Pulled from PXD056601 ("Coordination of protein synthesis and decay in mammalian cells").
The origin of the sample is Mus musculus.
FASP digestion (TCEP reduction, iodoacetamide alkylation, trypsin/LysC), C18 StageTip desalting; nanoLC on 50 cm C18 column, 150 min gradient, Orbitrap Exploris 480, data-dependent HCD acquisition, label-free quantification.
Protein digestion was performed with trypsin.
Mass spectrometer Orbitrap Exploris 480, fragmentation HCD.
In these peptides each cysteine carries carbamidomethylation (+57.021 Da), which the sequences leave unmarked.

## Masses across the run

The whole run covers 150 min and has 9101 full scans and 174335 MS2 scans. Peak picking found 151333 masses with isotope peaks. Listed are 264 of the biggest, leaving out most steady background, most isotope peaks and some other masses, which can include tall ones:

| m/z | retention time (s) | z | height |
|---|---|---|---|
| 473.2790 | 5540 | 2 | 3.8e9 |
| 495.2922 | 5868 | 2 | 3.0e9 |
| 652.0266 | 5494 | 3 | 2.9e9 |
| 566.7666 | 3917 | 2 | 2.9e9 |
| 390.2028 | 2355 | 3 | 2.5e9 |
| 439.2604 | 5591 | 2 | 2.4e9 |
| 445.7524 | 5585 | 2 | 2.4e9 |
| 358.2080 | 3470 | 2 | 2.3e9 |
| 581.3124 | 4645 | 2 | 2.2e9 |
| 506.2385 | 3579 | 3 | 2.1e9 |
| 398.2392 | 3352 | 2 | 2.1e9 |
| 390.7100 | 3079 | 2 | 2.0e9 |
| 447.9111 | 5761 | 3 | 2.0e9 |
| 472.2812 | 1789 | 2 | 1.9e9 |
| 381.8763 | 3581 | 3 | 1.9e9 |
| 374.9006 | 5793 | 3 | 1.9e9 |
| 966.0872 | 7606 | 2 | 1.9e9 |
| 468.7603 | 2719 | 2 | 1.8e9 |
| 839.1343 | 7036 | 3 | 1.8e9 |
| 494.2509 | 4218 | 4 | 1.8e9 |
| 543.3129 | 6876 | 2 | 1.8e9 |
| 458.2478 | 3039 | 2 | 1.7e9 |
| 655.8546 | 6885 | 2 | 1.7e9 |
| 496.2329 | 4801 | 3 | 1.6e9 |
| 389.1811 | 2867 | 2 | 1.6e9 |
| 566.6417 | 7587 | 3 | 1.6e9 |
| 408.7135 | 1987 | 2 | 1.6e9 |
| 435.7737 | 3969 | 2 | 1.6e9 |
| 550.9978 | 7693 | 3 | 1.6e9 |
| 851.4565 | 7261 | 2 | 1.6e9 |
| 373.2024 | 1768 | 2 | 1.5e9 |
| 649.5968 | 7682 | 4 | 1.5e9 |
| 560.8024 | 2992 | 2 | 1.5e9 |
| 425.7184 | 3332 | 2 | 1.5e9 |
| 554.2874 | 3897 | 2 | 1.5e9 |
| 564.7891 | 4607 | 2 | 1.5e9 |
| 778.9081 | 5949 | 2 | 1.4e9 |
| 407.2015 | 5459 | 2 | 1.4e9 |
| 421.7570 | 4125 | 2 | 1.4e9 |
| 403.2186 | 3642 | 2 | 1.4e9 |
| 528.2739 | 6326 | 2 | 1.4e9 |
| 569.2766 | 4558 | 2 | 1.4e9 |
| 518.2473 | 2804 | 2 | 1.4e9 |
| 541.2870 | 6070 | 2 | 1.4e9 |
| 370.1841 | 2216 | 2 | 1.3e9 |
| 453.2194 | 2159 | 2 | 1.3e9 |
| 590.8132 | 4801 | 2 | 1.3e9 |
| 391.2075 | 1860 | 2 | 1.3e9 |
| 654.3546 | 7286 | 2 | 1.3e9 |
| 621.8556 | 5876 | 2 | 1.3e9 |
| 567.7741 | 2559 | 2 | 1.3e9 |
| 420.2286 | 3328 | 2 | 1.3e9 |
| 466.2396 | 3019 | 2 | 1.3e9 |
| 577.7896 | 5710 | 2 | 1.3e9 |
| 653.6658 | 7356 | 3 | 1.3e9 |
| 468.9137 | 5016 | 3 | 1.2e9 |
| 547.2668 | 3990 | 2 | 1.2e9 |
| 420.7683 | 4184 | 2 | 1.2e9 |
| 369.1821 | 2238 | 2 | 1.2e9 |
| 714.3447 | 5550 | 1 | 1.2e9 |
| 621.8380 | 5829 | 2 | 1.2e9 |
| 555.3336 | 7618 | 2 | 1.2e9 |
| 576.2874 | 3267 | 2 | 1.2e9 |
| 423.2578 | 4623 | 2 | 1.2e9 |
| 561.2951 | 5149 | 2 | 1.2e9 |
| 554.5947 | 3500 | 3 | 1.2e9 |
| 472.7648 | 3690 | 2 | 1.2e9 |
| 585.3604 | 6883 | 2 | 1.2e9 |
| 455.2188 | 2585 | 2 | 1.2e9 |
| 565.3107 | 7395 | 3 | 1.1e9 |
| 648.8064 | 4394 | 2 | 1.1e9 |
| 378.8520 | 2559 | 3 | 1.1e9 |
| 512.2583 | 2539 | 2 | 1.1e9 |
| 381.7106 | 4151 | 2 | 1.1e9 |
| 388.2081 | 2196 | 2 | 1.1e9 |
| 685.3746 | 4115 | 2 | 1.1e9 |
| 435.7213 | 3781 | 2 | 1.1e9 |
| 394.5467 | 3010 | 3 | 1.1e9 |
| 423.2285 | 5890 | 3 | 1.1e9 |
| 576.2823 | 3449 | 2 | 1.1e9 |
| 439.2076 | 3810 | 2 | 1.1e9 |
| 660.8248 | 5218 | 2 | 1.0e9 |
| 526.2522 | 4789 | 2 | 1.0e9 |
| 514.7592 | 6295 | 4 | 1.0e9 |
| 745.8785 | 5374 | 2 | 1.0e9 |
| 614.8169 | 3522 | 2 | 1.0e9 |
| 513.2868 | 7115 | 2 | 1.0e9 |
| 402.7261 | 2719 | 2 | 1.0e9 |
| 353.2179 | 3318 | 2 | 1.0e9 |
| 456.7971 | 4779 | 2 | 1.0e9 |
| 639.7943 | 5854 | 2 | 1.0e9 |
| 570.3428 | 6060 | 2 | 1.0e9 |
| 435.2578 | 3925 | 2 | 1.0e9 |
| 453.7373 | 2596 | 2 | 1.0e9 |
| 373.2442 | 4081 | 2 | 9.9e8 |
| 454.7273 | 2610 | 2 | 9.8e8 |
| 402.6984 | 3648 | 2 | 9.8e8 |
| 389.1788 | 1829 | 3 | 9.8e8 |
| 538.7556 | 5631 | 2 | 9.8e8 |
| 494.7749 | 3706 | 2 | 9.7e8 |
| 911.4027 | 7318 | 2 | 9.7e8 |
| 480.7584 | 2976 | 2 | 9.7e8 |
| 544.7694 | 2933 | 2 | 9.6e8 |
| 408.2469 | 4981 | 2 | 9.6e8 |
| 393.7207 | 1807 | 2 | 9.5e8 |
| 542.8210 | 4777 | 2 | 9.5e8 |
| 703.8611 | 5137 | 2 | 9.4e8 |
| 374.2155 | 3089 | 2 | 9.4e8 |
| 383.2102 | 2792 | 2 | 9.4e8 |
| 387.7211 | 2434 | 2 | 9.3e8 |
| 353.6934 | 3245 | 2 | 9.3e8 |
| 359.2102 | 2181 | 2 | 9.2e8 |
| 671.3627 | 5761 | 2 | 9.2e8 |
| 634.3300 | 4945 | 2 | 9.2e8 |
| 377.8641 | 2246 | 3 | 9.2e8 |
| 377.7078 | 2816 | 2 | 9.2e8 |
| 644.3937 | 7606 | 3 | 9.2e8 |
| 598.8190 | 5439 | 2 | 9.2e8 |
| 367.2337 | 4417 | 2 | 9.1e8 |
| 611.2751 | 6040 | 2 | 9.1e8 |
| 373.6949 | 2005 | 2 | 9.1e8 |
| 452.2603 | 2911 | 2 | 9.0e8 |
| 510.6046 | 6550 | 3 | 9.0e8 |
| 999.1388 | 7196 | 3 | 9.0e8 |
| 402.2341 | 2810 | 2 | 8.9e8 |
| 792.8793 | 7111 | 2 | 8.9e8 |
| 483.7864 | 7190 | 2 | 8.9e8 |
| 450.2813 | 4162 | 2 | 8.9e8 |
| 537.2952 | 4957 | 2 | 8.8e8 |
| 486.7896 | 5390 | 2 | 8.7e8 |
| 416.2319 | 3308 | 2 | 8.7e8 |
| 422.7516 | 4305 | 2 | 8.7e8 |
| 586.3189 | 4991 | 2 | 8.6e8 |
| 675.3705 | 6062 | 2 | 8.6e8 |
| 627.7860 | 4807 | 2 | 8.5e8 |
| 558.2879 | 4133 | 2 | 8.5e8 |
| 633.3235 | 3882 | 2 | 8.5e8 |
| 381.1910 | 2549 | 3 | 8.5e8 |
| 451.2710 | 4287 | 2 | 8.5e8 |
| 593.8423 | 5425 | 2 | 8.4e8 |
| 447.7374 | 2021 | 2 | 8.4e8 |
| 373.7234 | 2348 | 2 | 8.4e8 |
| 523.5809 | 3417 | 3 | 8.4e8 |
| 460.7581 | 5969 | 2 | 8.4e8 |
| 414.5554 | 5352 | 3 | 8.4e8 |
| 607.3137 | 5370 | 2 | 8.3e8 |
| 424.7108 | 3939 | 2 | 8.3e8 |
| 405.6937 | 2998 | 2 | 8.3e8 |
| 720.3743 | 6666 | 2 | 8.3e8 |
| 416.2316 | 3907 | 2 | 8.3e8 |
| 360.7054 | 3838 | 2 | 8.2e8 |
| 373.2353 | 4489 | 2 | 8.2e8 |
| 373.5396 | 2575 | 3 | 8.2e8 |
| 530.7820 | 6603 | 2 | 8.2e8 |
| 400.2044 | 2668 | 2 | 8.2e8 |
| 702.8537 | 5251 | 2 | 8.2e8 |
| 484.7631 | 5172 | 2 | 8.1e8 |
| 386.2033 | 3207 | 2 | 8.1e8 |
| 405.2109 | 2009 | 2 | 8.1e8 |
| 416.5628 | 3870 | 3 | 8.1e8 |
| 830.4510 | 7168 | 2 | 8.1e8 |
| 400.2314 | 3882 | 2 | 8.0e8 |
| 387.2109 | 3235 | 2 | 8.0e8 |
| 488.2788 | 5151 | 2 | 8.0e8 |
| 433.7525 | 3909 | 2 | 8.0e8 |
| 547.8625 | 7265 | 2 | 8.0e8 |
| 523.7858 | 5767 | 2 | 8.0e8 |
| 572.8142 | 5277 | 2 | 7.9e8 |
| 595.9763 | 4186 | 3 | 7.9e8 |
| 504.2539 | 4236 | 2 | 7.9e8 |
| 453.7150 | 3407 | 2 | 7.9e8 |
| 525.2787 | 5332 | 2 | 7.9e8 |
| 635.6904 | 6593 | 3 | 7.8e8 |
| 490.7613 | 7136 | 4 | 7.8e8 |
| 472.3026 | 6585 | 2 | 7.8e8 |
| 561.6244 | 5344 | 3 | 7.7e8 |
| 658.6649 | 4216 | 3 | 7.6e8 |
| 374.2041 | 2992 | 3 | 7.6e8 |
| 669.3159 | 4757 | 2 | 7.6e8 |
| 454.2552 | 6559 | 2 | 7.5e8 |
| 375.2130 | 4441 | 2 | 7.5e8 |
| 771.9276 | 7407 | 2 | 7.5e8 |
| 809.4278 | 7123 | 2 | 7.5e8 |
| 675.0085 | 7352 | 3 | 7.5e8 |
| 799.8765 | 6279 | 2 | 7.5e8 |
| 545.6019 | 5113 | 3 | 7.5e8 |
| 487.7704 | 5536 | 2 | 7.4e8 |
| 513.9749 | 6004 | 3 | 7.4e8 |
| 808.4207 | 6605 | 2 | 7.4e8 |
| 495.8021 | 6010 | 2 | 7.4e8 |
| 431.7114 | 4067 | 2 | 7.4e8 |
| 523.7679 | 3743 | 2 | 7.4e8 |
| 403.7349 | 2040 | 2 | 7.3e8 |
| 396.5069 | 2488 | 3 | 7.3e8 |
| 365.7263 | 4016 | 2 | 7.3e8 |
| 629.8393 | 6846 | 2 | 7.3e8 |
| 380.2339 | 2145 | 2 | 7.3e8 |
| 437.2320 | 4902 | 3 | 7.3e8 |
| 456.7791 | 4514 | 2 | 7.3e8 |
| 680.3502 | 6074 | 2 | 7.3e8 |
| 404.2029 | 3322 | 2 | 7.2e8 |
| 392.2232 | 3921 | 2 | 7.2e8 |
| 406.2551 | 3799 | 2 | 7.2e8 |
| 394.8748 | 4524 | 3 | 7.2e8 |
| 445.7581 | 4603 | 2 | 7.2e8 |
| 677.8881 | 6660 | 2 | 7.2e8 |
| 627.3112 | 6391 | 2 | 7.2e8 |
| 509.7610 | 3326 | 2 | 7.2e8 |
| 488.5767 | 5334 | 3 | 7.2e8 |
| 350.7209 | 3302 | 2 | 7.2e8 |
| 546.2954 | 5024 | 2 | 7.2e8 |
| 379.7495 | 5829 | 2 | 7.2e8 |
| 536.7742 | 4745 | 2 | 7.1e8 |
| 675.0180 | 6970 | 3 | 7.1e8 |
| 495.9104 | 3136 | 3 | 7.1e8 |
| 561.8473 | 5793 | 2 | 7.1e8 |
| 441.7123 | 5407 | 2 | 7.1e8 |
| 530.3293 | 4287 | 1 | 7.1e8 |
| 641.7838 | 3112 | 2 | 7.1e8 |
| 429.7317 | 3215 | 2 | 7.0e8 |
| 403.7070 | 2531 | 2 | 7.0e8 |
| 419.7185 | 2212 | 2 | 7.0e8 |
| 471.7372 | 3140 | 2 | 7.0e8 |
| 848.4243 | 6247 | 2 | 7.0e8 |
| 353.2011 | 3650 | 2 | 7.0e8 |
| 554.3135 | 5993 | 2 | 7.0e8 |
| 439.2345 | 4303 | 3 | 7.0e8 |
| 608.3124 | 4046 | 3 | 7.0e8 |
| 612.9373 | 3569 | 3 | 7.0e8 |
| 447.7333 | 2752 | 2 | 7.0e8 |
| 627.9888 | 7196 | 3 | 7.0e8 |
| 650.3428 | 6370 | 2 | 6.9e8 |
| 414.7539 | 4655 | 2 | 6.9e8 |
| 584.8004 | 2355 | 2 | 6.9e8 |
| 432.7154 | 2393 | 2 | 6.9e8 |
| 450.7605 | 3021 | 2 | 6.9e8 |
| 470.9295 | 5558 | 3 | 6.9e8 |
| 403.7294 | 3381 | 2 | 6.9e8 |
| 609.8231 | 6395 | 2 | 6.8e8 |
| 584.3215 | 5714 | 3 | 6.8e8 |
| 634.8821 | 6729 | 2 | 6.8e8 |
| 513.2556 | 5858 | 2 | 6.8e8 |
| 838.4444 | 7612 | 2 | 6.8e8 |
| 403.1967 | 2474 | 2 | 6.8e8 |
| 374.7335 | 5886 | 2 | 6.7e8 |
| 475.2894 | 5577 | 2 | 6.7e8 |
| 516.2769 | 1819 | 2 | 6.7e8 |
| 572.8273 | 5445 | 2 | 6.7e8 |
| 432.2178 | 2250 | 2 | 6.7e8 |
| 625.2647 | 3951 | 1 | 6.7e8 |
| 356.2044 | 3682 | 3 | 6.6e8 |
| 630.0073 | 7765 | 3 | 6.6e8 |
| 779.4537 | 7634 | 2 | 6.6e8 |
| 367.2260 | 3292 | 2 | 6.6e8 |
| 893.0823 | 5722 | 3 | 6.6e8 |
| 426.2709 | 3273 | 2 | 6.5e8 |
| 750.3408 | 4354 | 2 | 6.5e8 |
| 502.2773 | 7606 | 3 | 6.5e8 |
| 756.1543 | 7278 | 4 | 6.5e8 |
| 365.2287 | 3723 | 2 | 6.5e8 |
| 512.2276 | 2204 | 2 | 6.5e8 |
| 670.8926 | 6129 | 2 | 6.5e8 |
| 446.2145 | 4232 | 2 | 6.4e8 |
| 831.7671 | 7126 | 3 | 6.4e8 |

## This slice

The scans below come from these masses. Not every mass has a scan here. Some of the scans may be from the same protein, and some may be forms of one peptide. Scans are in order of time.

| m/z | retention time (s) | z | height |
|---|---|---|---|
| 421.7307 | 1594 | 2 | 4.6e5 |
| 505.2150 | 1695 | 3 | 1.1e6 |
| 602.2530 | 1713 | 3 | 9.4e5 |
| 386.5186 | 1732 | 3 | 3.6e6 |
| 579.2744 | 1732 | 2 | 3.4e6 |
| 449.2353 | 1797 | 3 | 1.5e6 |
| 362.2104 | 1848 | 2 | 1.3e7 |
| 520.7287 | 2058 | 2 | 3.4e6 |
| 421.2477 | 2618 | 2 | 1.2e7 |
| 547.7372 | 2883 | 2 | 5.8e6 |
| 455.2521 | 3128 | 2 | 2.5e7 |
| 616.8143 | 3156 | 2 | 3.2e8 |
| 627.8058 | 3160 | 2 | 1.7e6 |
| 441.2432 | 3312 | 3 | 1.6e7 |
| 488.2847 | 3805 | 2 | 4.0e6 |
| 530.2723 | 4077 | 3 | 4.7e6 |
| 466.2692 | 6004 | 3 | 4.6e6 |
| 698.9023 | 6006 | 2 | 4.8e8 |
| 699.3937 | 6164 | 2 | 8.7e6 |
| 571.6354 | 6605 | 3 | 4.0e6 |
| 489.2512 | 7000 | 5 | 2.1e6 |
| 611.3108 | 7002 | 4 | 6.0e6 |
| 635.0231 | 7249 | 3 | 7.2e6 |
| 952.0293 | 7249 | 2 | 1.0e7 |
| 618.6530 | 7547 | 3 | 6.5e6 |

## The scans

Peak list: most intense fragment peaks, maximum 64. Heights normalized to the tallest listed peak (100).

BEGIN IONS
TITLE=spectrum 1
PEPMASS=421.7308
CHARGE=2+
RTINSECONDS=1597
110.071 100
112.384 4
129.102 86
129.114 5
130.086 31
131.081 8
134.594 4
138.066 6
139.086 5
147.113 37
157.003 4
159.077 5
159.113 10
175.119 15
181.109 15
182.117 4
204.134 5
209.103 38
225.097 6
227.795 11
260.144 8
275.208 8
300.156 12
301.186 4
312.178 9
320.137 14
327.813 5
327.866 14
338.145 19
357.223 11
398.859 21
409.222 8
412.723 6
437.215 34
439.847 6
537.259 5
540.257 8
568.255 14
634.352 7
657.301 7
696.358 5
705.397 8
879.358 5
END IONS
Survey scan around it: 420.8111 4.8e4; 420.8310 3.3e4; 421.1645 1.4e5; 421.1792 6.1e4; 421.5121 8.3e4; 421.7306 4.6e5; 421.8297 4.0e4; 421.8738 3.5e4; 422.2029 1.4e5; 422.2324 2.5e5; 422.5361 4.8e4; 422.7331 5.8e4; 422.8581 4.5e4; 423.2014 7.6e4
Top candidate: HAEVMKK, probability 99%
Peak annotations: {"y1": 147.113, "y2": 275.208, "y6": 705.397, "b2": 209.103, "b3": 338.145, "b4": 437.215, "b5": 568.255, "y1-H2O": 129.102, "y1-NH3": 130.086, "b3-H2O": 320.137, "a2": 181.109, "a4": 409.222, "a5": 540.257, "p-H2O++": 412.723, "MK internal": 260.144, "AEV internal": 300.156, "H immonium": 110.071}

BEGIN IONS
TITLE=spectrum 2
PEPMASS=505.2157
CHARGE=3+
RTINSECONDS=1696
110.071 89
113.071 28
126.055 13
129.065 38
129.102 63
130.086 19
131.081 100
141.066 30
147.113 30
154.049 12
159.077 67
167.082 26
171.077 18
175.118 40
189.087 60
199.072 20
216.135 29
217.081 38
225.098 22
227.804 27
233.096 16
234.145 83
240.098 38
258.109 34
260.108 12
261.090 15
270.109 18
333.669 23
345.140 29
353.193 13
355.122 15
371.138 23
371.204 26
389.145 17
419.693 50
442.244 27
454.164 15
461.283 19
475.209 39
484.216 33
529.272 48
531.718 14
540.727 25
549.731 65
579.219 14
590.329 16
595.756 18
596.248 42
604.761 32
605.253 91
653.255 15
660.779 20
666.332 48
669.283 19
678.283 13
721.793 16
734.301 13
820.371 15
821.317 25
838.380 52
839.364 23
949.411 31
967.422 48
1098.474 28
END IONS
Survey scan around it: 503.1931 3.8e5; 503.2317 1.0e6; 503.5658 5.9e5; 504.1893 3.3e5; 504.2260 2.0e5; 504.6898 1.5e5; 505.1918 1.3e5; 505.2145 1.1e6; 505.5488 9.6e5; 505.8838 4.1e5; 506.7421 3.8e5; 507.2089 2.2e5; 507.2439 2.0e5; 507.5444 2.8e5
Top candidate: ASEQMEGDHSAHSK, probability 99%
Peak annotations: {"y1": 147.113, "y2": 234.145, "y3": 371.204, "y4": 442.244, "y5": 529.272, "y6": 666.332, "y6++": 333.669, "y8": 838.380, "y8++": 419.693, "y9": 967.422, "y9++": 484.216, "y10++": 549.731, "y12++": 678.283, "b2": 159.077, "y1-H2O": 129.102, "y1-NH3": 130.086, "y2-H2O": 216.135, "y3-H2O": 353.193, "y8-H2O": 820.371, "y9-H2O": 949.411, "y9-H2O++": 475.209, "y10-H2O++": 540.727, "y11-H2O++": 604.761, "y11-NH3++": 605.253, "y12-H2O++": 669.283, "b2-H2O": 141.066, "b3-H2O": 270.109, "a2": 131.081, "SE-CO internal": 189.087, "SE-H2O internal": 199.072, "SE internal": 217.081, "HS internal": 225.098, "ME-CO internal": 233.096, "EQ-H2O internal": 240.098, "EQ internal": 258.109, "QM internal": 260.108, "ME internal": 261.090, "SEQ internal": 345.140, "H immonium": 110.071}

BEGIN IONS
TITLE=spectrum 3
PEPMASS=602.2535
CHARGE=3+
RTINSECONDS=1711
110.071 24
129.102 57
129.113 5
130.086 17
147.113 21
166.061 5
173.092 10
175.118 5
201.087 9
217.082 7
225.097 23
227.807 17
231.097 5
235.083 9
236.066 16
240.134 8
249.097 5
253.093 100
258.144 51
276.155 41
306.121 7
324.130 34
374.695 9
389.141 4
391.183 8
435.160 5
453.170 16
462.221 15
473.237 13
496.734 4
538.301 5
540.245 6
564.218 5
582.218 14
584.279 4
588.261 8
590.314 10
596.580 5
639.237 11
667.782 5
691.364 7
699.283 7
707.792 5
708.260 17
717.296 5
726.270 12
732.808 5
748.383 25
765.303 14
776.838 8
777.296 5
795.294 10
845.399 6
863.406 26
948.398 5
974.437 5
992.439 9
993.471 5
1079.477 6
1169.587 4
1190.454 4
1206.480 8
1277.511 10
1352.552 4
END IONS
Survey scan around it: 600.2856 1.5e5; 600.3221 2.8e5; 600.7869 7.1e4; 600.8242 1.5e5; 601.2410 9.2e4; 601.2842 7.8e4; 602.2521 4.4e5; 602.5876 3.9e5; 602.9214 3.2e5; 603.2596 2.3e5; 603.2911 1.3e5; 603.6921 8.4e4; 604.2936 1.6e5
Top candidate: DHAEEGSSEDGTKADEK, probability 99%
Peak annotations: {"y1": 147.113, "y2": 276.155, "y3": 391.183, "y4": 462.221, "y5": 590.314, "y6": 691.364, "y7": 748.383, "y7++": 374.695, "y8": 863.406, "y9++": 496.734, "y10": 1079.477, "y10++": 540.245, "y15++": 776.838, "b2": 253.093, "b3": 324.130, "b4": 453.170, "b5": 582.218, "b6": 639.237, "b7": 726.270, "b14++": 707.792, "b15++": 765.303, "y1-H2O": 129.102, "y1-NH3": 130.086, "y2-H2O": 258.144, "y8-H2O": 845.399, "y9-H2O": 974.437, "y13-H2O++": 667.782, "y14-NH3++": 732.808, "b2-H2O": 235.083, "b3-H2O": 306.121, "b4-H2O": 435.160, "b7-H2O": 708.260, "b8-H2O": 795.294, "b14-NH3++": 699.283, "a2": 225.097, "p-NH3+++": 596.580, "AE-CO internal": 173.092, "AE internal": 201.087, "SE internal": 217.082, "H immonium": 110.071}

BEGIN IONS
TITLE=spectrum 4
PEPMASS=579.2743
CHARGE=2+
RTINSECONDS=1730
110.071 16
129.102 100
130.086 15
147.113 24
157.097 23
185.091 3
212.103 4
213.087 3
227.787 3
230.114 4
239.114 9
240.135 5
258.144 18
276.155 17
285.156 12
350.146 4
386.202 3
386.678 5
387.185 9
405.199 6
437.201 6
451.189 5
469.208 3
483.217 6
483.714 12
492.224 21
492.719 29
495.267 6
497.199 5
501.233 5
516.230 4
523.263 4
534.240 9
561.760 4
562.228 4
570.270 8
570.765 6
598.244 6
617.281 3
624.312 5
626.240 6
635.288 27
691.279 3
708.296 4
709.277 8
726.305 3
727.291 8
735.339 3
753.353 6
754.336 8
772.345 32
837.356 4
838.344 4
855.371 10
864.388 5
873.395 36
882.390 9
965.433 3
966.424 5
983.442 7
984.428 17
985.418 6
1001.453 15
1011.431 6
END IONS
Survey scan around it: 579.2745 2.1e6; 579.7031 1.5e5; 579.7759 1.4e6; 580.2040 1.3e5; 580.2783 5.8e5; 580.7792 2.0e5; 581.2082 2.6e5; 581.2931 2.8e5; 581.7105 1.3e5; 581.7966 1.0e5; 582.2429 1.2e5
Top candidate: GVQTHTEEEK, probability 99%
Peak annotations: {"y1": 147.113, "y2": 276.155, "y3": 405.199, "y4": 534.240, "y5": 635.288, "y6": 772.345, "y6++": 386.678, "y7": 873.395, "y7++": 437.201, "y8": 1001.453, "y8++": 501.233, "b2": 157.097, "b3": 285.156, "b4": 386.202, "b5": 523.263, "b6": 624.312, "b7": 753.353, "b8": 882.390, "b9": 1011.431, "y1-NH3": 130.086, "y2-H2O": 258.144, "y3-H2O": 387.185, "y4-H2O": 516.230, "y5-H2O": 617.281, "y6-H2O": 754.336, "y8-H2O": 983.442, "y8-NH3": 984.428, "y8-H2O++": 492.224, "y8-NH3++": 492.719, "b7-H2O": 735.339, "b8-H2O": 864.388, "a2": 129.102, "a5": 495.267, "p-H2O++": 570.270, "p-NH3++": 570.765, "QT-H2O internal": 212.103, "QT internal": 230.114, "TH internal": 239.114, "HTEE internal": 497.199, "H immonium": 110.071}

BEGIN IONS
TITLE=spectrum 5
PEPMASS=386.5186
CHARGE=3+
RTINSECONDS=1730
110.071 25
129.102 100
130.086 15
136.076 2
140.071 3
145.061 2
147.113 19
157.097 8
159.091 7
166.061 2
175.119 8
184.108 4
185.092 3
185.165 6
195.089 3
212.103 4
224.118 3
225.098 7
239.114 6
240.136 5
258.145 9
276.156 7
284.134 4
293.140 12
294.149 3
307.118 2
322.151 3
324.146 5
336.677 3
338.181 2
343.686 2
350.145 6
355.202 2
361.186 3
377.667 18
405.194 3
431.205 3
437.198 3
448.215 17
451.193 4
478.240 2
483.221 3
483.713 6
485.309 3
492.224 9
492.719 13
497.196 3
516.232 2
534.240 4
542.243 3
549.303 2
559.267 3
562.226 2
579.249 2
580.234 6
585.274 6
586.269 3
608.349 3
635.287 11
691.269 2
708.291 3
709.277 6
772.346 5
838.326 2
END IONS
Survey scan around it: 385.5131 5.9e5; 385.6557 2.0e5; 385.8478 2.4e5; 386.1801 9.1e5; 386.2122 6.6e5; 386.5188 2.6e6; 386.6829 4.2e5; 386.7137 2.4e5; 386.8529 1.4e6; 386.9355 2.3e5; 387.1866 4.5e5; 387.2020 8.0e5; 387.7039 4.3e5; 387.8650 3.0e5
The same neutral mass as scan 4, in a different charge state and at about the same time. The peaks in common include that scan's b2, y1, y2, y3, y4, y5, y6 and y7++.
Top candidate: GVQTHTEEEK, probability 99%
Peak annotations: {"y1": 147.113, "y2": 276.156, "y3": 405.194, "y4": 534.240, "y5": 635.287, "y6": 772.346, "y7++": 437.198, "b2": 157.097, "y1-NH3": 130.086, "y2-H2O": 258.145, "y4-H2O": 516.232, "y6-H2O++": 377.667, "y8-H2O++": 492.224, "y8-NH3++": 492.719, "a2": 129.102, "TH internal": 239.114, "HTEE internal": 497.196, "H immonium": 110.071}

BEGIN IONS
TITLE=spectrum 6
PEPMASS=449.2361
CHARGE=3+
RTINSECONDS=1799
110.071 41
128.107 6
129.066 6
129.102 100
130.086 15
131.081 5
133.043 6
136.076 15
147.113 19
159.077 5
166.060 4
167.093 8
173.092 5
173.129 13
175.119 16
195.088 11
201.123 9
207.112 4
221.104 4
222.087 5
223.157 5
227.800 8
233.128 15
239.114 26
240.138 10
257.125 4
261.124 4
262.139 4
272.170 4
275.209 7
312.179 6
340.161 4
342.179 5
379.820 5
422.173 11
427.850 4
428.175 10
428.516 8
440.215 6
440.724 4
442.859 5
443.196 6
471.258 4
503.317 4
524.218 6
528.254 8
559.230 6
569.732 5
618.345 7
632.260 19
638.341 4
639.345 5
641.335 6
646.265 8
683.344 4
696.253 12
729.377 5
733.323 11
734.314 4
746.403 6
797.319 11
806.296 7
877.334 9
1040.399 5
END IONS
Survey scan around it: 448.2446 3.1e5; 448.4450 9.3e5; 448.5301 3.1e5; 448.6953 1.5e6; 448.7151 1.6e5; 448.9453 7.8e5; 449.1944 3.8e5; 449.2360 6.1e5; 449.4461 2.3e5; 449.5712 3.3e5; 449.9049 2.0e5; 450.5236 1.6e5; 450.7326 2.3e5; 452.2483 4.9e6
Top candidate: AKEAAEQDVEKK, probability 90%
Peak annotations: {"y1": 147.113, "y2": 275.209, "y4": 503.317, "y5": 618.345, "y6": 746.403, "b5": 471.258, "y1-H2O": 129.102, "y1-NH3": 130.086, "y6-NH3": 729.377}
Likely interfering peptide: THTGEKPYACSHCDK (4+, m/z 448.44): b2 239.114, y2 262.139, b3 340.161, y3 422.173, y4 559.230, y5 646.265, y6 806.296, y7 877.334

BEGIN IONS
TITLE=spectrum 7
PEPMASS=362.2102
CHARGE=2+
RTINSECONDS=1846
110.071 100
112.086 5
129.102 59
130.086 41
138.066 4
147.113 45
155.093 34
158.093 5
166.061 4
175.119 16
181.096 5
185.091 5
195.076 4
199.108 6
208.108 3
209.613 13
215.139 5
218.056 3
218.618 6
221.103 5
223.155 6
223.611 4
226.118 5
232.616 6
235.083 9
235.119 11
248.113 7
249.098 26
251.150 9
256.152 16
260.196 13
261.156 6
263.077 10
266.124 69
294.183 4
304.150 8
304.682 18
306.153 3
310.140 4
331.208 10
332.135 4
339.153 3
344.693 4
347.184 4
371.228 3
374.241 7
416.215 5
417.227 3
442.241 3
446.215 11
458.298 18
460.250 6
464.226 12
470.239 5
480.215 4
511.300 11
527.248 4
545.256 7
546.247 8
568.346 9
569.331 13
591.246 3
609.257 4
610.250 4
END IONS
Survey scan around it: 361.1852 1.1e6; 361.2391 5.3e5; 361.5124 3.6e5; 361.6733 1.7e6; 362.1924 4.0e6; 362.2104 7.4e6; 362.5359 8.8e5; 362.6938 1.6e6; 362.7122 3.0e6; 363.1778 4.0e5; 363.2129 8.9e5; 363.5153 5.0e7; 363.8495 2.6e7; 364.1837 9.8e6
Top candidate: HLPGTAK, probability 65%
Peak annotations: {"y1": 147.113, "b2": 251.150, "y1-H2O": 129.102, "y1-NH3": 130.086, "y6-H2O": 568.346, "y6-NH3": 569.331, "a2": 223.155, "H immonium": 110.071}

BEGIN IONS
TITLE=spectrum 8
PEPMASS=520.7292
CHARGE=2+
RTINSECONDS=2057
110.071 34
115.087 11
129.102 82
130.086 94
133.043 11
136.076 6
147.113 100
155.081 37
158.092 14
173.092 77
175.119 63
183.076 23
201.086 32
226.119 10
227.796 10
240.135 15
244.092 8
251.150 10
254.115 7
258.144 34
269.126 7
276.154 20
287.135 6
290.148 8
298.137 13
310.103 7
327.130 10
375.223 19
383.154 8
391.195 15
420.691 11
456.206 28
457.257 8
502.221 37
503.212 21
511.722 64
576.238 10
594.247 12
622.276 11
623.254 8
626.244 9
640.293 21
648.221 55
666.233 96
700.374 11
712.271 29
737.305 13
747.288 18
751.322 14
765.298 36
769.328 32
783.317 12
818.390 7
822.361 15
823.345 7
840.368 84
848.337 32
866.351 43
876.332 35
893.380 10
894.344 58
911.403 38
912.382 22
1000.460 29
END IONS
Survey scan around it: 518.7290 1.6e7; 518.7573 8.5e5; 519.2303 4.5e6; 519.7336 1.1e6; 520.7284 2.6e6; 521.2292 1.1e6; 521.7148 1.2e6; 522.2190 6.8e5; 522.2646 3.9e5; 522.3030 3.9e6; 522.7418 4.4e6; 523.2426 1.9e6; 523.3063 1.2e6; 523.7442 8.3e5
Top candidate: EAAEQDVEK + a sodium ion in place of a proton (+21.982 Da) (site open), probability 90%
Peak annotations: {"y1": 147.113, "y2": 276.154, "y3": 375.223, "y6": 769.328, "y7": 840.368, "y7++": 420.691, "y8": 911.403, "y8++": 456.206, "b2": 201.086, "b6": 666.233, "b7": 765.298, "b8": 894.344, "y1-H2O": 129.102, "y1-NH3": 130.086, "y2-H2O": 258.144, "y6-H2O": 751.322, "y7-H2O": 822.361, "y7-NH3": 823.345, "b2-H2O": 183.076, "b3-H2O": 254.115, "b6-H2O": 648.221, "b7-H2O": 747.288, "b8-H2O": 876.332, "a2": 173.092, "a7": 737.305, "a8": 866.351, "p-H2O++": 511.722, "QD internal": 244.092}

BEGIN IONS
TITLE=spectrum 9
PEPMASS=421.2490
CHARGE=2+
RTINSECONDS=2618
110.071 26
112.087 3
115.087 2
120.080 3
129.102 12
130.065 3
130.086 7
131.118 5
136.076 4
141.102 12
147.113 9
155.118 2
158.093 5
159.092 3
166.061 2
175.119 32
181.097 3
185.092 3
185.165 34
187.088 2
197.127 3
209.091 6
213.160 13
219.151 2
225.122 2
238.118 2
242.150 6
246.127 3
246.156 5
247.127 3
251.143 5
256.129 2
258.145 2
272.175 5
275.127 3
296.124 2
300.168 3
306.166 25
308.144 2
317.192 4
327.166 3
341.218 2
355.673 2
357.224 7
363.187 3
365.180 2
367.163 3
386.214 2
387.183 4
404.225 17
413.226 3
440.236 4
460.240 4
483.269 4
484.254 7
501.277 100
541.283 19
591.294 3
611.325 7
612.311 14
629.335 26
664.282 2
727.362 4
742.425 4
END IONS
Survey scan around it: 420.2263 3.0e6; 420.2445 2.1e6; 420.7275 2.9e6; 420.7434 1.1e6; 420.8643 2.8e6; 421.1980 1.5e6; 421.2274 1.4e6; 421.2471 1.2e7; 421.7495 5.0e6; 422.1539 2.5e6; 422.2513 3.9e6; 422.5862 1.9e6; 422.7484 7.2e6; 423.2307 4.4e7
Top candidate: VLQPSAAR, probability 99%
Peak annotations: {"y1": 175.119, "y2": 246.156, "y3": 317.192, "y4": 404.225, "y5": 501.277, "y5++": 251.143, "y6": 629.335, "y7": 742.425, "b2": 213.160, "b3": 341.218, "y1-NH3": 158.093, "y3-NH3": 300.168, "y4-H2O": 386.214, "y5-H2O": 483.269, "y5-NH3": 484.254, "y6-H2O": 611.325, "y6-NH3": 612.311, "y6-H2O++": 306.166, "a2": 185.165, "PS internal": 185.092, "PSA-H2O internal": 238.118, "LQ internal": 242.150, "PSA internal": 256.129, "PSAA internal": 327.166, "R-NH3 immonium": 112.087}

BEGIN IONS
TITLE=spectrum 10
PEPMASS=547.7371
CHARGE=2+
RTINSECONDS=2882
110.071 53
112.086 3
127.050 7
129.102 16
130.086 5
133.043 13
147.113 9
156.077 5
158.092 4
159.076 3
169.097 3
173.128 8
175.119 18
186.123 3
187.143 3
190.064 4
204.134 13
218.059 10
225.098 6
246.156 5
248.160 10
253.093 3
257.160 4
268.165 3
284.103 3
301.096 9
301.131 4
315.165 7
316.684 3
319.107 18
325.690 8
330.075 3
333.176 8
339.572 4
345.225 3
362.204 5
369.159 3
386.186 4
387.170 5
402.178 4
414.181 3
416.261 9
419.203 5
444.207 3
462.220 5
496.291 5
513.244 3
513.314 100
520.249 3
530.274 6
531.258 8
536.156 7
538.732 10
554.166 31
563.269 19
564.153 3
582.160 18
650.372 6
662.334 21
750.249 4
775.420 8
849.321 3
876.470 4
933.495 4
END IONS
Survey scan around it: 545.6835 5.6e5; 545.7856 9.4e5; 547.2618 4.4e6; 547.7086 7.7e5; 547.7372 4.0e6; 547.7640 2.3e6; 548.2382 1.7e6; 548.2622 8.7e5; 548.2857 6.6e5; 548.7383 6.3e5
Top candidate: FPEEEEEGK via the M+1 peak, probability 80%
Peak annotations: {"y1": 147.113, "y2": 204.134, "y3": 333.176, "y4": 462.220, "y1-H2O": 129.102, "y1-NH3": 130.086, "y2-H2O": 186.123, "y3-H2O": 315.165, "y4-H2O": 444.207, "p-NH3++": 538.732}

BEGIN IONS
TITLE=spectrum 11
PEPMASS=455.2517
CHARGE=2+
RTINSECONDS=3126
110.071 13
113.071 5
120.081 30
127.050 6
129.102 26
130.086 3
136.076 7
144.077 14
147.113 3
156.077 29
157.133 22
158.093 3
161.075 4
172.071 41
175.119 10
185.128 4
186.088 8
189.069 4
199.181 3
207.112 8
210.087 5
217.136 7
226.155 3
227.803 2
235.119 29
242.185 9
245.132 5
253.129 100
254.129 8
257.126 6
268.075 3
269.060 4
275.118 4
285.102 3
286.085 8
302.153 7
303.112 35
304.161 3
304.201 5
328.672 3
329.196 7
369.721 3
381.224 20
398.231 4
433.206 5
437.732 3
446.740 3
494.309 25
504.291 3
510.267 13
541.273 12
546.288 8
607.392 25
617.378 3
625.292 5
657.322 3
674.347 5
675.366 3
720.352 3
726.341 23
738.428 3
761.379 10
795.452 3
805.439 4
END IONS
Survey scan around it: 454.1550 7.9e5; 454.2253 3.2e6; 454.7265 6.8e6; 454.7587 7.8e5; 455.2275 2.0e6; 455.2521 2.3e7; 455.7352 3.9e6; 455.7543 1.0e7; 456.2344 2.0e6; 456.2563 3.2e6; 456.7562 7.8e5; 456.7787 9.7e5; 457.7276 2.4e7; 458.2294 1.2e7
Top candidate: NGMILKPH, probability 99%
Peak annotations: {"y1": 156.077, "y2": 253.129, "y3": 381.224, "y4": 494.309, "y5": 607.392, "y5++": 304.201, "y6": 738.428, "y6++": 369.721, "y7": 795.452, "y7++": 398.231, "b2": 172.071, "b3": 303.112, "y2-H2O": 235.119, "b3-H2O": 285.102, "b3-NH3": 286.085, "a2": 144.077, "a3": 275.118, "p-NH3++": 446.740, "GM-CO internal": 161.075, "GM internal": 189.069, "MI-CO internal": 217.136, "KP internal": 226.155, "LK internal": 242.185, "MI internal": 245.132, "GMI internal": 302.153, "H immonium": 110.071}

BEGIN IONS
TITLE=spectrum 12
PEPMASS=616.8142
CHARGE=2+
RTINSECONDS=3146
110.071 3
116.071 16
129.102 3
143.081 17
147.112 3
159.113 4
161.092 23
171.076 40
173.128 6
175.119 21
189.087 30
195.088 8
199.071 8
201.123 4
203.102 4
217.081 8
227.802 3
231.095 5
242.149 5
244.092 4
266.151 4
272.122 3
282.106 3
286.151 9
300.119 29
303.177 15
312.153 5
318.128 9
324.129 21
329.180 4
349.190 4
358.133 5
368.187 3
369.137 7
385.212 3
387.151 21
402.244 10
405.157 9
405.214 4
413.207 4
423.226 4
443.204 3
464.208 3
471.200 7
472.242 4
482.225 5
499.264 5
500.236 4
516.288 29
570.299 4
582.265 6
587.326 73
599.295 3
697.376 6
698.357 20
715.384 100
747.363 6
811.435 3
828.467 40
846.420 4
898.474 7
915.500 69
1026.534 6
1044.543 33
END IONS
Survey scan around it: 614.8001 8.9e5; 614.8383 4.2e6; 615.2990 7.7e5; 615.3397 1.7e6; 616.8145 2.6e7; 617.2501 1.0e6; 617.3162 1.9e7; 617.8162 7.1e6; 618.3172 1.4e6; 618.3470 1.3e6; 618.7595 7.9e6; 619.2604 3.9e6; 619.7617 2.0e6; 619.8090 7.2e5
Top candidate: STESLQANVQR, probability 99%
Peak annotations: {"y1": 175.119, "y2": 303.177, "y3": 402.244, "y4": 516.288, "y5": 587.326, "y6": 715.384, "y7": 828.467, "y8": 915.500, "y9": 1044.543, "b2": 189.087, "b3": 318.128, "b4": 405.157, "y2-NH3": 286.151, "y4-NH3": 499.264, "y5-NH3": 570.299, "y6-NH3": 698.357, "y7-NH3": 811.435, "y8-NH3": 898.474, "y9-H2O": 1026.534, "b2-H2O": 171.076, "b3-H2O": 300.119, "b4-H2O": 387.151, "b5-H2O": 500.236, "a2": 161.092, "SL-CO internal": 173.128, "ES-H2O internal": 199.071, "SL internal": 201.123, "TE-CO internal": 203.102, "ES internal": 217.081, "TE internal": 231.095, "LQ internal": 242.149, "SLQ internal": 329.180}

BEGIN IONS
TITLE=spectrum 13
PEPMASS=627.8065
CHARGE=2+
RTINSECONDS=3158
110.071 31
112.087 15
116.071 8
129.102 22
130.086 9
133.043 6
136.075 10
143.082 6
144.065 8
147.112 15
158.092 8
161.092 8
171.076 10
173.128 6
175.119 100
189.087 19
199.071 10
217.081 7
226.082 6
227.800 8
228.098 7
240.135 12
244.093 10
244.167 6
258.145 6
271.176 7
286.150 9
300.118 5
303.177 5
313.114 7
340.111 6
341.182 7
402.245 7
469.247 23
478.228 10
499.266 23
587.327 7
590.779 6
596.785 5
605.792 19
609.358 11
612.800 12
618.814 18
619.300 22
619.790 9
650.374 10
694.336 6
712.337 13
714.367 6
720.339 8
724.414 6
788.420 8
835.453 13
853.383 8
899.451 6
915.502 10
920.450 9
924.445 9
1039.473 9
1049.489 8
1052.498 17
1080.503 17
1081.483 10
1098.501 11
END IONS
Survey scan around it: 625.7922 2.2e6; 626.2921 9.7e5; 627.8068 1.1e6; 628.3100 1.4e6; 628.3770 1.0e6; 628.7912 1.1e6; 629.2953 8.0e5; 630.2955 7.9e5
Relative to scan 12, the neutral mass is about 21.98 Da heavier. Recurring here: that scan's b2, y1, y2, y3, y5 and y8. Shifted by that mass: that scan's b3 to 340.111.
Top candidate: STESLQANVQR with a sodium ion in place of a proton (+21.982 Da); the site is not settled, probability 90%
Peak annotations: {"y1": 175.119, "y2": 303.177, "y3": 402.245, "y5": 587.327, "y8": 915.502, "b2": 189.087, "b3": 340.111, "b10": 1080.503, "y1-NH3": 158.092, "y2-NH3": 286.150, "y4-NH3": 499.266, "y9-NH3": 1049.489, "b2-H2O": 171.076, "a2": 161.092, "a10": 1052.498, "R-NH3 immonium": 112.087}

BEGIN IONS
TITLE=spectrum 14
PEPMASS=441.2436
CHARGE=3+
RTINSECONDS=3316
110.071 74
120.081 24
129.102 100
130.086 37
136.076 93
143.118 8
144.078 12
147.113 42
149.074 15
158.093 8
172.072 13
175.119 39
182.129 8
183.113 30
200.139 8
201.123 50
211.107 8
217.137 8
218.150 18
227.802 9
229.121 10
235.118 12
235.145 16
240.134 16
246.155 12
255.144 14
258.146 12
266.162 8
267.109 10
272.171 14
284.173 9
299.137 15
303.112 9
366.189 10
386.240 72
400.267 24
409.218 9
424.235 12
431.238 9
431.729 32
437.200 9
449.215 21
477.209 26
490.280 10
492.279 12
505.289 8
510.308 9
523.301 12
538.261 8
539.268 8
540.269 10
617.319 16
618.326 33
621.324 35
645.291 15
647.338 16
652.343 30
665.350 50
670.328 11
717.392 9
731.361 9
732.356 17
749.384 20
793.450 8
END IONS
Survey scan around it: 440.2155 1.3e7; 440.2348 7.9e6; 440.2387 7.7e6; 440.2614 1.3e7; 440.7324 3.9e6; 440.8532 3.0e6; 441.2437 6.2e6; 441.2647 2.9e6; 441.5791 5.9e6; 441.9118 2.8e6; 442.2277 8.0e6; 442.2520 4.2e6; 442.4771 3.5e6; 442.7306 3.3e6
Compared with scan 11, this peptide measures about 412.22 Da heavier. The peaks in common include scan 11's b2 and b3. Moved by the same mass, divided by the ion's charge: that scan's y2 to 665.350 (y5 here), y3 to 793.450 (y6 here), y5++ to 510.308 (y8++ here).
Top candidate: NGMILKPHFHK, probability 99%
Peak annotations: {"y1": 147.113, "y2": 284.173, "y3": 431.238, "y5": 665.350, "y6": 793.450, "y8++": 510.308, "b2": 172.072, "b3": 303.112, "y1-H2O": 129.102, "y1-NH3": 130.086, "y2-H2O": 266.162, "a2": 144.078, "H immonium": 110.071, "F immonium": 120.081}

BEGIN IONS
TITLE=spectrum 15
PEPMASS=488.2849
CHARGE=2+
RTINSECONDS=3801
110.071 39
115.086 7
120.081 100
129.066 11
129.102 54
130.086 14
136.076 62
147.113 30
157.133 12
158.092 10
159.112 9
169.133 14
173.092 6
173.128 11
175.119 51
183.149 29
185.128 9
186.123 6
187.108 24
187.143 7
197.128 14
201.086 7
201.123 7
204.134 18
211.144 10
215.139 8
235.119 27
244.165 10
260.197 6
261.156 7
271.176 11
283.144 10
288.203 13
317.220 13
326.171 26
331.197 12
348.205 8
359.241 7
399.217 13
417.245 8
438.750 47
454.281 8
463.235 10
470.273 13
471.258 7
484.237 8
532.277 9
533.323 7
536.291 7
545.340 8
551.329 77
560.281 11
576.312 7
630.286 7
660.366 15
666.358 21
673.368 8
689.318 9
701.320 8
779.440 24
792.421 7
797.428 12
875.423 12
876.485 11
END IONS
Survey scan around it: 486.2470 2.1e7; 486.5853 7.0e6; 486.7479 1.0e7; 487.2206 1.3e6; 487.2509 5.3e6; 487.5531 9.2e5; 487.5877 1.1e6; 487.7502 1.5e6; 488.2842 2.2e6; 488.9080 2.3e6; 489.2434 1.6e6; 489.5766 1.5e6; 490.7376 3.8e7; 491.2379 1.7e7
Top candidate: VPLDPHIGK, probability 99%
Peak annotations: {"y1": 147.113, "y2": 204.134, "y3": 317.220, "y4": 454.281, "y5": 551.329, "y6": 666.358, "y7": 779.440, "y8": 876.485, "y8++": 438.750, "b2": 197.128, "y1-H2O": 129.102, "y1-NH3": 130.086, "y2-H2O": 186.123, "y2-NH3": 187.108, "a2": 169.133, "PLD internal": 326.171, "PHI internal": 348.205, "PLDPH internal": 560.281, "PLDPHI internal": 673.368, "H immonium": 110.071}

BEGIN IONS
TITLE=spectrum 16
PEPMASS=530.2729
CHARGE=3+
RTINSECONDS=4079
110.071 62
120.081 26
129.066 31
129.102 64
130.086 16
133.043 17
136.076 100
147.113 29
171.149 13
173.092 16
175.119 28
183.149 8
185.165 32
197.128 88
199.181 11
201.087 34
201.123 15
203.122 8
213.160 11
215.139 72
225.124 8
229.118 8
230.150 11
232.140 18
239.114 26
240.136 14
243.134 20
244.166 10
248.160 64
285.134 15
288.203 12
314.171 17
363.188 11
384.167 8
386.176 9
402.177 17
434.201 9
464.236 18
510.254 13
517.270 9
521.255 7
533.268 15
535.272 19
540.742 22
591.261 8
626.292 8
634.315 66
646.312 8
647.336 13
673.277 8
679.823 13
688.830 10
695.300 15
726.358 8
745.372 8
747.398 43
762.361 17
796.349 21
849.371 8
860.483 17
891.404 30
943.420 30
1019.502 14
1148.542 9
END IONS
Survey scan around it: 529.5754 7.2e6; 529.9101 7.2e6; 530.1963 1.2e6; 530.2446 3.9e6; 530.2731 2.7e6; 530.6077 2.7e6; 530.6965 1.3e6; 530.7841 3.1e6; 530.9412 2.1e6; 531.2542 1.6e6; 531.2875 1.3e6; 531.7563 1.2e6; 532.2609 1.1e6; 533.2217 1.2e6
Top candidate: VLEVEKEDTEELR, probability 90%
Peak annotations: {"y1": 175.119, "y2": 288.203, "y5": 647.336, "y6": 762.361, "y7": 891.404, "y8": 1019.502, "y8++": 510.254, "y9": 1148.542, "y11++": 688.830, "y12++": 745.372, "b2": 213.160, "y11-H2O++": 679.823, "a2": 185.165}
Likely interfering peptide: EIYTHFTCATDTK (3+, m/z 529.58): y1 147.113, b2 243.134, y2 248.160, y3 363.188, y4 464.236, y5 535.272, y6 695.300, y7 796.349, y8 943.420

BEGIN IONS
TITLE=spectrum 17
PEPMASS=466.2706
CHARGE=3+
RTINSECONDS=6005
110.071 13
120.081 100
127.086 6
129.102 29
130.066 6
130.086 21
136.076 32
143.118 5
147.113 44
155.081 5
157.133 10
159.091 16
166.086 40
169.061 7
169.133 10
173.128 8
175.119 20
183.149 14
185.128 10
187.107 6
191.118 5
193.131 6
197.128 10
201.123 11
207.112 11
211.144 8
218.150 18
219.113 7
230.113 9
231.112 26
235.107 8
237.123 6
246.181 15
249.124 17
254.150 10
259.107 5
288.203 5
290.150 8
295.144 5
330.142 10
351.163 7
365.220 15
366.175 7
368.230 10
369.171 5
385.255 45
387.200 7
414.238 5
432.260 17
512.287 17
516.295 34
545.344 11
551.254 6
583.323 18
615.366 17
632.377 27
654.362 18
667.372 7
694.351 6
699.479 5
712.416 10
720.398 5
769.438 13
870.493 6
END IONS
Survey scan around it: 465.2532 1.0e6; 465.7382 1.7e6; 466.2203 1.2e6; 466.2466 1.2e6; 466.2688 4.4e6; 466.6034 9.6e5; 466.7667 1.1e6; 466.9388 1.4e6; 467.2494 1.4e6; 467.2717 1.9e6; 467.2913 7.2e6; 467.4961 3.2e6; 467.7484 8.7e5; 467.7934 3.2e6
Top candidate: LATQLTGPVMPIR, probability 99%
Peak annotations: {"y1": 175.119, "y2": 288.203, "y3": 385.255, "y3++": 193.131, "y4": 516.295, "y5": 615.366, "y6": 712.416, "y7": 769.438, "y8": 870.493, "b2": 185.128, "b4": 414.238, "y3-NH3": 368.230, "b7-H2O": 667.372, "a2": 157.133, "GPV internal": 254.150}
Likely interfering peptide: EFAAFFAK (2+, m/z 465.74): y1 147.113, y2 218.150, y3 365.220, y4 512.287, y5 583.323, y6 654.362

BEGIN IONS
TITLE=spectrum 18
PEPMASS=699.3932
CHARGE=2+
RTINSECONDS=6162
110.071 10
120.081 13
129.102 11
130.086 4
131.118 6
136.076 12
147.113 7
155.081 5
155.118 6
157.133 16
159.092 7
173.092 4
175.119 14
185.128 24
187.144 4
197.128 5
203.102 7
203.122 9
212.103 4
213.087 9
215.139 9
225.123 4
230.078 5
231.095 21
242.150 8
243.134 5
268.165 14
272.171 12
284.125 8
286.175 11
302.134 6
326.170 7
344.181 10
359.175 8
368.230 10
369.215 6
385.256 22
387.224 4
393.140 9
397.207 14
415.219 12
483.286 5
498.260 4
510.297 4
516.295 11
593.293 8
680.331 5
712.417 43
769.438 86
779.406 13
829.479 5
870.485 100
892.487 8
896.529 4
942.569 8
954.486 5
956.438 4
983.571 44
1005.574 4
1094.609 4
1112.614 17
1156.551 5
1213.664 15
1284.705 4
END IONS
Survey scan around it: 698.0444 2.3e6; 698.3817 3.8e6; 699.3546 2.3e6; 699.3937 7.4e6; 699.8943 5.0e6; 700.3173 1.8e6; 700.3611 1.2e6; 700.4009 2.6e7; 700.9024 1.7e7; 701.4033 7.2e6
Relative to scan 17, this peptide measures about 0.98 Da heavier. Shared peaks include scan 17's b2, y1, y3, y4, y6, y7 and y8. Moved by the same mass: that scan's b4 to 415.219.
Top candidate: LATQ[Deamidated]LTGPVMPIR, probability 99%
Peak annotations: {"y1": 175.119, "y3": 385.256, "y4": 516.295, "y6": 712.417, "y7": 769.438, "y8": 870.485, "y9": 983.571, "y10": 1112.614, "y11": 1213.664, "y12": 1284.705, "b2": 185.128, "b3": 286.175, "b4": 415.219, "y3-NH3": 368.230, "y9-H2O++": 483.286, "y10-H2O": 1094.609, "b3-H2O": 268.165, "b4-H2O": 397.207, "b5-H2O": 510.297, "a2": 157.133, "a4": 387.224, "GP internal": 155.081, "AT internal": 173.092, "LT-CO internal": 187.144, "PV internal": 197.128, "LT internal": 215.139, "Q[Deamidated]L internal": 243.134, "ATQ[Deamidated]-H2O internal": 284.125, "ATQ[Deamidated] internal": 302.134, "TQ[Deamidated]L-H2O internal": 326.170, "TQ[Deamidated]L internal": 344.181, "LTGP internal": 369.215}

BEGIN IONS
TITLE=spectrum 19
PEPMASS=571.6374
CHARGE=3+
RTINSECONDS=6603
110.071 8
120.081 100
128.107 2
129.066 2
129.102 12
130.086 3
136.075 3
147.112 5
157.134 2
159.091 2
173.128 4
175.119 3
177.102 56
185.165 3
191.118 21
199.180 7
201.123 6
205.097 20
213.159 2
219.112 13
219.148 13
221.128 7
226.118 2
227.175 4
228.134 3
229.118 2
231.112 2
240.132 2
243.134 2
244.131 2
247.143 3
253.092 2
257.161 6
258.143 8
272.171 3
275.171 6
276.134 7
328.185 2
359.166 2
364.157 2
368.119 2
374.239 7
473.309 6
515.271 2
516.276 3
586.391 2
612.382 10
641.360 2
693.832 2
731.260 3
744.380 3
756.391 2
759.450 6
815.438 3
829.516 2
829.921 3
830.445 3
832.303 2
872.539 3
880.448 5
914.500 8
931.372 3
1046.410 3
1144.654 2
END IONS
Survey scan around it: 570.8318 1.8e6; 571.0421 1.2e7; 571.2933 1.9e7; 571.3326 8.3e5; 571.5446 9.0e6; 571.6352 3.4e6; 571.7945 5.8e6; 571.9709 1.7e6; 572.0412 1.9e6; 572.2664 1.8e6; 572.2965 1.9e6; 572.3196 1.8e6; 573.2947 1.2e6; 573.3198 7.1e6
Top candidate: LLVAKM[Oxidation]GQDGHDRGAK via the M+1 peak, probability 50%
Peak annotations: {"y1": 147.112, "y3": 275.171, "y13++": 693.832, "b2": 227.175, "b10++": 515.271, "y1-H2O": 129.102, "y1-NH3": 130.086, "y2-NH3": 201.123, "y3-H2O": 257.161, "y3-NH3": 258.143, "a2": 199.180, "H immonium": 110.071}

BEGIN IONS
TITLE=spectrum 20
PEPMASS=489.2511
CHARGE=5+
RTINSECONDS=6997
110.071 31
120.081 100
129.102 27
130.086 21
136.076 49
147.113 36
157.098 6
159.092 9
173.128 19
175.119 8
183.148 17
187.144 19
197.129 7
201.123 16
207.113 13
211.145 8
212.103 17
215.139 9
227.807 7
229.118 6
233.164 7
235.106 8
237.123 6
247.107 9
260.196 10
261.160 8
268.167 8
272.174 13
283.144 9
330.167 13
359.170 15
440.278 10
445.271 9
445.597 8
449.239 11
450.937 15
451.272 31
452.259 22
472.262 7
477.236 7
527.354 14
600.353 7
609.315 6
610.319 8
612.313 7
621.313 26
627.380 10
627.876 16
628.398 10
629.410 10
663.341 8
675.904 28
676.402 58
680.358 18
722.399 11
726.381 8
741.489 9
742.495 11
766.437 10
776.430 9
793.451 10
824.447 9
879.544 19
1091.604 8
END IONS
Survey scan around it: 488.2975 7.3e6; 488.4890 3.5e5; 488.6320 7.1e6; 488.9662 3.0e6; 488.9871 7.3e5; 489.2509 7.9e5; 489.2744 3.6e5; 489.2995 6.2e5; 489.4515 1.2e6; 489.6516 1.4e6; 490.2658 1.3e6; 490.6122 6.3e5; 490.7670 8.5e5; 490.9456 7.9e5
Top candidate: LTDFLSFYTLPSTVMHHPAHK, probability 90%
Peak annotations: {"y1": 147.113, "y4": 452.259, "y6": 726.381, "y11++": 621.313, "b2": 215.139, "b3": 330.167, "b4": 477.236, "y1-H2O": 129.102, "y1-NH3": 130.086, "y11-H2O++": 612.313, "b2-H2O": 197.129, "a2": 187.144, "a4": 449.239, "H immonium": 110.071, "F immonium": 120.081, "Y immonium": 136.076}
Likely interfering peptide: IPNFLHLTPVAIK (3+, m/z 488.30): b2 211.145, y2 260.196, y5 527.354, y6 628.398, b6 722.399, y7 741.489

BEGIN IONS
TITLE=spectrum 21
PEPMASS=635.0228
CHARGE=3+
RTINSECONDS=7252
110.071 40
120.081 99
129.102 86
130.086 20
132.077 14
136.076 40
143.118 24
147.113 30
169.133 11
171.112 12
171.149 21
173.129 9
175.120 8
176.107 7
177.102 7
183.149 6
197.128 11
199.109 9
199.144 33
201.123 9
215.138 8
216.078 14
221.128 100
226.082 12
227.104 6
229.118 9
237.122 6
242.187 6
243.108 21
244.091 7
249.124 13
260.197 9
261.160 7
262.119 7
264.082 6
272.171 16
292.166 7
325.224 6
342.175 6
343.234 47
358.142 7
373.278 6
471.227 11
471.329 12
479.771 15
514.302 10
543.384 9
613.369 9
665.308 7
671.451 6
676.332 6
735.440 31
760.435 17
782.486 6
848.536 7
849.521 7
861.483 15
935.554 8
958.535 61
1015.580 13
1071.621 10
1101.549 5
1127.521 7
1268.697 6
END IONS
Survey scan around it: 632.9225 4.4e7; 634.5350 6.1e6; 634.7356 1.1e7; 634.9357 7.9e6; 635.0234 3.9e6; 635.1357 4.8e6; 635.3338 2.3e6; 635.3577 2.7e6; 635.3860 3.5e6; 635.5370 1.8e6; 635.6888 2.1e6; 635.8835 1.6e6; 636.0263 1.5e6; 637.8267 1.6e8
Top candidate: GIQDVYVLSEQQGLLLK, probability 99%
Peak annotations: {"y1": 147.113, "y2": 260.197, "y3": 373.278, "y5": 543.384, "y6": 671.451, "y9": 1015.580, "b2": 171.112, "b6": 676.332, "y1-H2O": 129.102, "y1-NH3": 130.086, "y2-H2O": 242.187, "y7-NH3": 782.486, "a2": 143.118, "Y immonium": 136.076}
Likely interfering peptide: VVLPTFVLEPR (2+, m/z 635.39): y1 175.120, b2 199.144, y2 272.171, y4 514.302, y5 613.369, y6 760.435, y7 861.483, y8 958.535, y9 1071.621

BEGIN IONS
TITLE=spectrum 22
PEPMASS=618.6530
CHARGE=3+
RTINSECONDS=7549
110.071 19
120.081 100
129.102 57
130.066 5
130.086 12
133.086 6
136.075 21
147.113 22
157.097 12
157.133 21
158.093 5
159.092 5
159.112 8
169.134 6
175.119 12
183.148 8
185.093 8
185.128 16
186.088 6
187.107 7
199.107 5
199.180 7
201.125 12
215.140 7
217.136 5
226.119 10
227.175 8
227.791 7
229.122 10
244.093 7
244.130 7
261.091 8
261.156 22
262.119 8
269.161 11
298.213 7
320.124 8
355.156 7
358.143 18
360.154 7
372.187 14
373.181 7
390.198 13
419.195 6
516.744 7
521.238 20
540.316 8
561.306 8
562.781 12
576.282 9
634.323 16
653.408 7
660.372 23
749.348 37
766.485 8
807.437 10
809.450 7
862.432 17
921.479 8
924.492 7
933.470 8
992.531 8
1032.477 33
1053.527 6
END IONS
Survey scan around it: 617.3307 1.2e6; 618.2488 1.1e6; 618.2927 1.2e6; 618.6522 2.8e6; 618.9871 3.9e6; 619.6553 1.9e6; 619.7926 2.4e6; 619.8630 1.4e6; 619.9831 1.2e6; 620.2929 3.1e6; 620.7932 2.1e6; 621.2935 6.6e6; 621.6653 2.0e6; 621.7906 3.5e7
Top candidate: LKGFDVFNALDLMENK, probability 99%
Peak annotations: {"y1": 147.113, "y2": 261.156, "y3": 390.198, "y4": 521.238, "y5": 634.323, "y6": 749.348, "y7": 862.432, "y8": 933.470, "b5": 561.306, "b6": 660.372, "b7": 807.437, "b8": 921.479, "y1-H2O": 129.102, "y1-NH3": 130.086, "y2-NH3": 244.130, "y3-H2O": 372.187, "AL-CO internal": 157.133, "NA-CO internal": 158.093, "AL internal": 185.128, "NA internal": 186.088, "EN internal": 244.093, "ME internal": 261.091, "FN internal": 262.119, "GFD internal": 320.124, "GFDV internal": 419.195, "F immonium": 120.081}

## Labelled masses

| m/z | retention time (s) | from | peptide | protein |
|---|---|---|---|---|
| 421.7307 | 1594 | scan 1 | HAEVMKK | Atg3 |
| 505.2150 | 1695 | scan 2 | ASEQMEGDHSAHSK | Gpatch8 |
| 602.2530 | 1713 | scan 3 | DHAEEGSSEDGTKADEK | Gpatch8 |
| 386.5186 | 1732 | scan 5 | GVQTHTEEEK | Fstl1 |
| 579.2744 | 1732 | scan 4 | GVQTHTEEEK | Fstl1 |
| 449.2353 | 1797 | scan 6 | AKEAAEQDVEKK | Rpl13 |
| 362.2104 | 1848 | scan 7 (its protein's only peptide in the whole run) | HLPGTAK (uncertain) | Slco4c1, if the peptide is right (rests on one peptide) |
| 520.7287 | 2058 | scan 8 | EAAEQDVEK + a sodium ion in place of a proton (+21.982 Da) (site open) | Rpl13 |
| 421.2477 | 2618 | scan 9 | VLQPSAAR | Mvp |
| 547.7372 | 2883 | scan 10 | FPEEEEEGK via the M+1 peak (uncertain) | - |
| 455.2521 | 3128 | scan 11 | NGMILKPH | Rpl13 |
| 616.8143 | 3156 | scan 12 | STESLQANVQR | Rpl13 |
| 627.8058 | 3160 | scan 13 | STESLQANVQR + a sodium ion in place of a proton (+21.982 Da) (site open) | Rpl13 |
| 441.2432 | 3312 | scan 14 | NGMILKPHFHK | Rpl13 |
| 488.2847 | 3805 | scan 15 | VPLDPHIGK | Nubp1 |
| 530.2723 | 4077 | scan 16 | VLEVEKEDTEELR | Gpatch8 |
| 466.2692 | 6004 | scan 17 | LATQLTGPVMPIR | Rpl13 |
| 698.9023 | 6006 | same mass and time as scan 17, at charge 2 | LATQLTGPVMPIR | Rpl13 |
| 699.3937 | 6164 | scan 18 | LATQ[Deamidated]LTGPVMPIR | Rpl13 |
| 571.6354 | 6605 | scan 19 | LLVAKM[Oxidation]GQDGHDRGAK via the M+1 peak (only a guess) | Mmut, if the peptide is right |
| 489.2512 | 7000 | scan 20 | LTDFLSFYTLPSTVMHHPAHK | Nmt2 |
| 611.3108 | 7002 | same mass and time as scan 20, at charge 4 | LTDFLSFYTLPSTVMHHPAHK | Nmt2 |
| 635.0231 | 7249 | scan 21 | GIQDVYVLSEQQGLLLK | Mvp |
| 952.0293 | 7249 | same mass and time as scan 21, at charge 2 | GIQDVYVLSEQQGLLLK | Mvp |
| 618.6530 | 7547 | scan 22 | LKGFDVFNALDLMENK | Nmt2 |

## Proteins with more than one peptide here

- Scans 2, 3 and 16: 3 peptides of G patch domain-containing protein 8 (Gpatch8, A2A6A1). These scans cover residues 100-112, 321-337 and 416-429 of its 1505 residues.
- Scans 6, 8, 11, 12, 13, 14, 17 and 18: 6 peptides of Large ribosomal subunit protein eL13 (Rpl13, P47963). These scans cover residues 6-16, 106-116, 146-158 and 199-210 of its 211 residues.
- Scans 9 and 21: 2 peptides of Major vault protein (Mvp, Q9EQK5). These scans cover residues 319-335 and 445-452 of its 861 residues.
- Scans 20 and 22: 2 peptides of Glycylpeptide N-tetradecanoyltransferase 2 (Nmt2, O70311). These scans cover residues 427-447 and 477-492 of its 529 residues.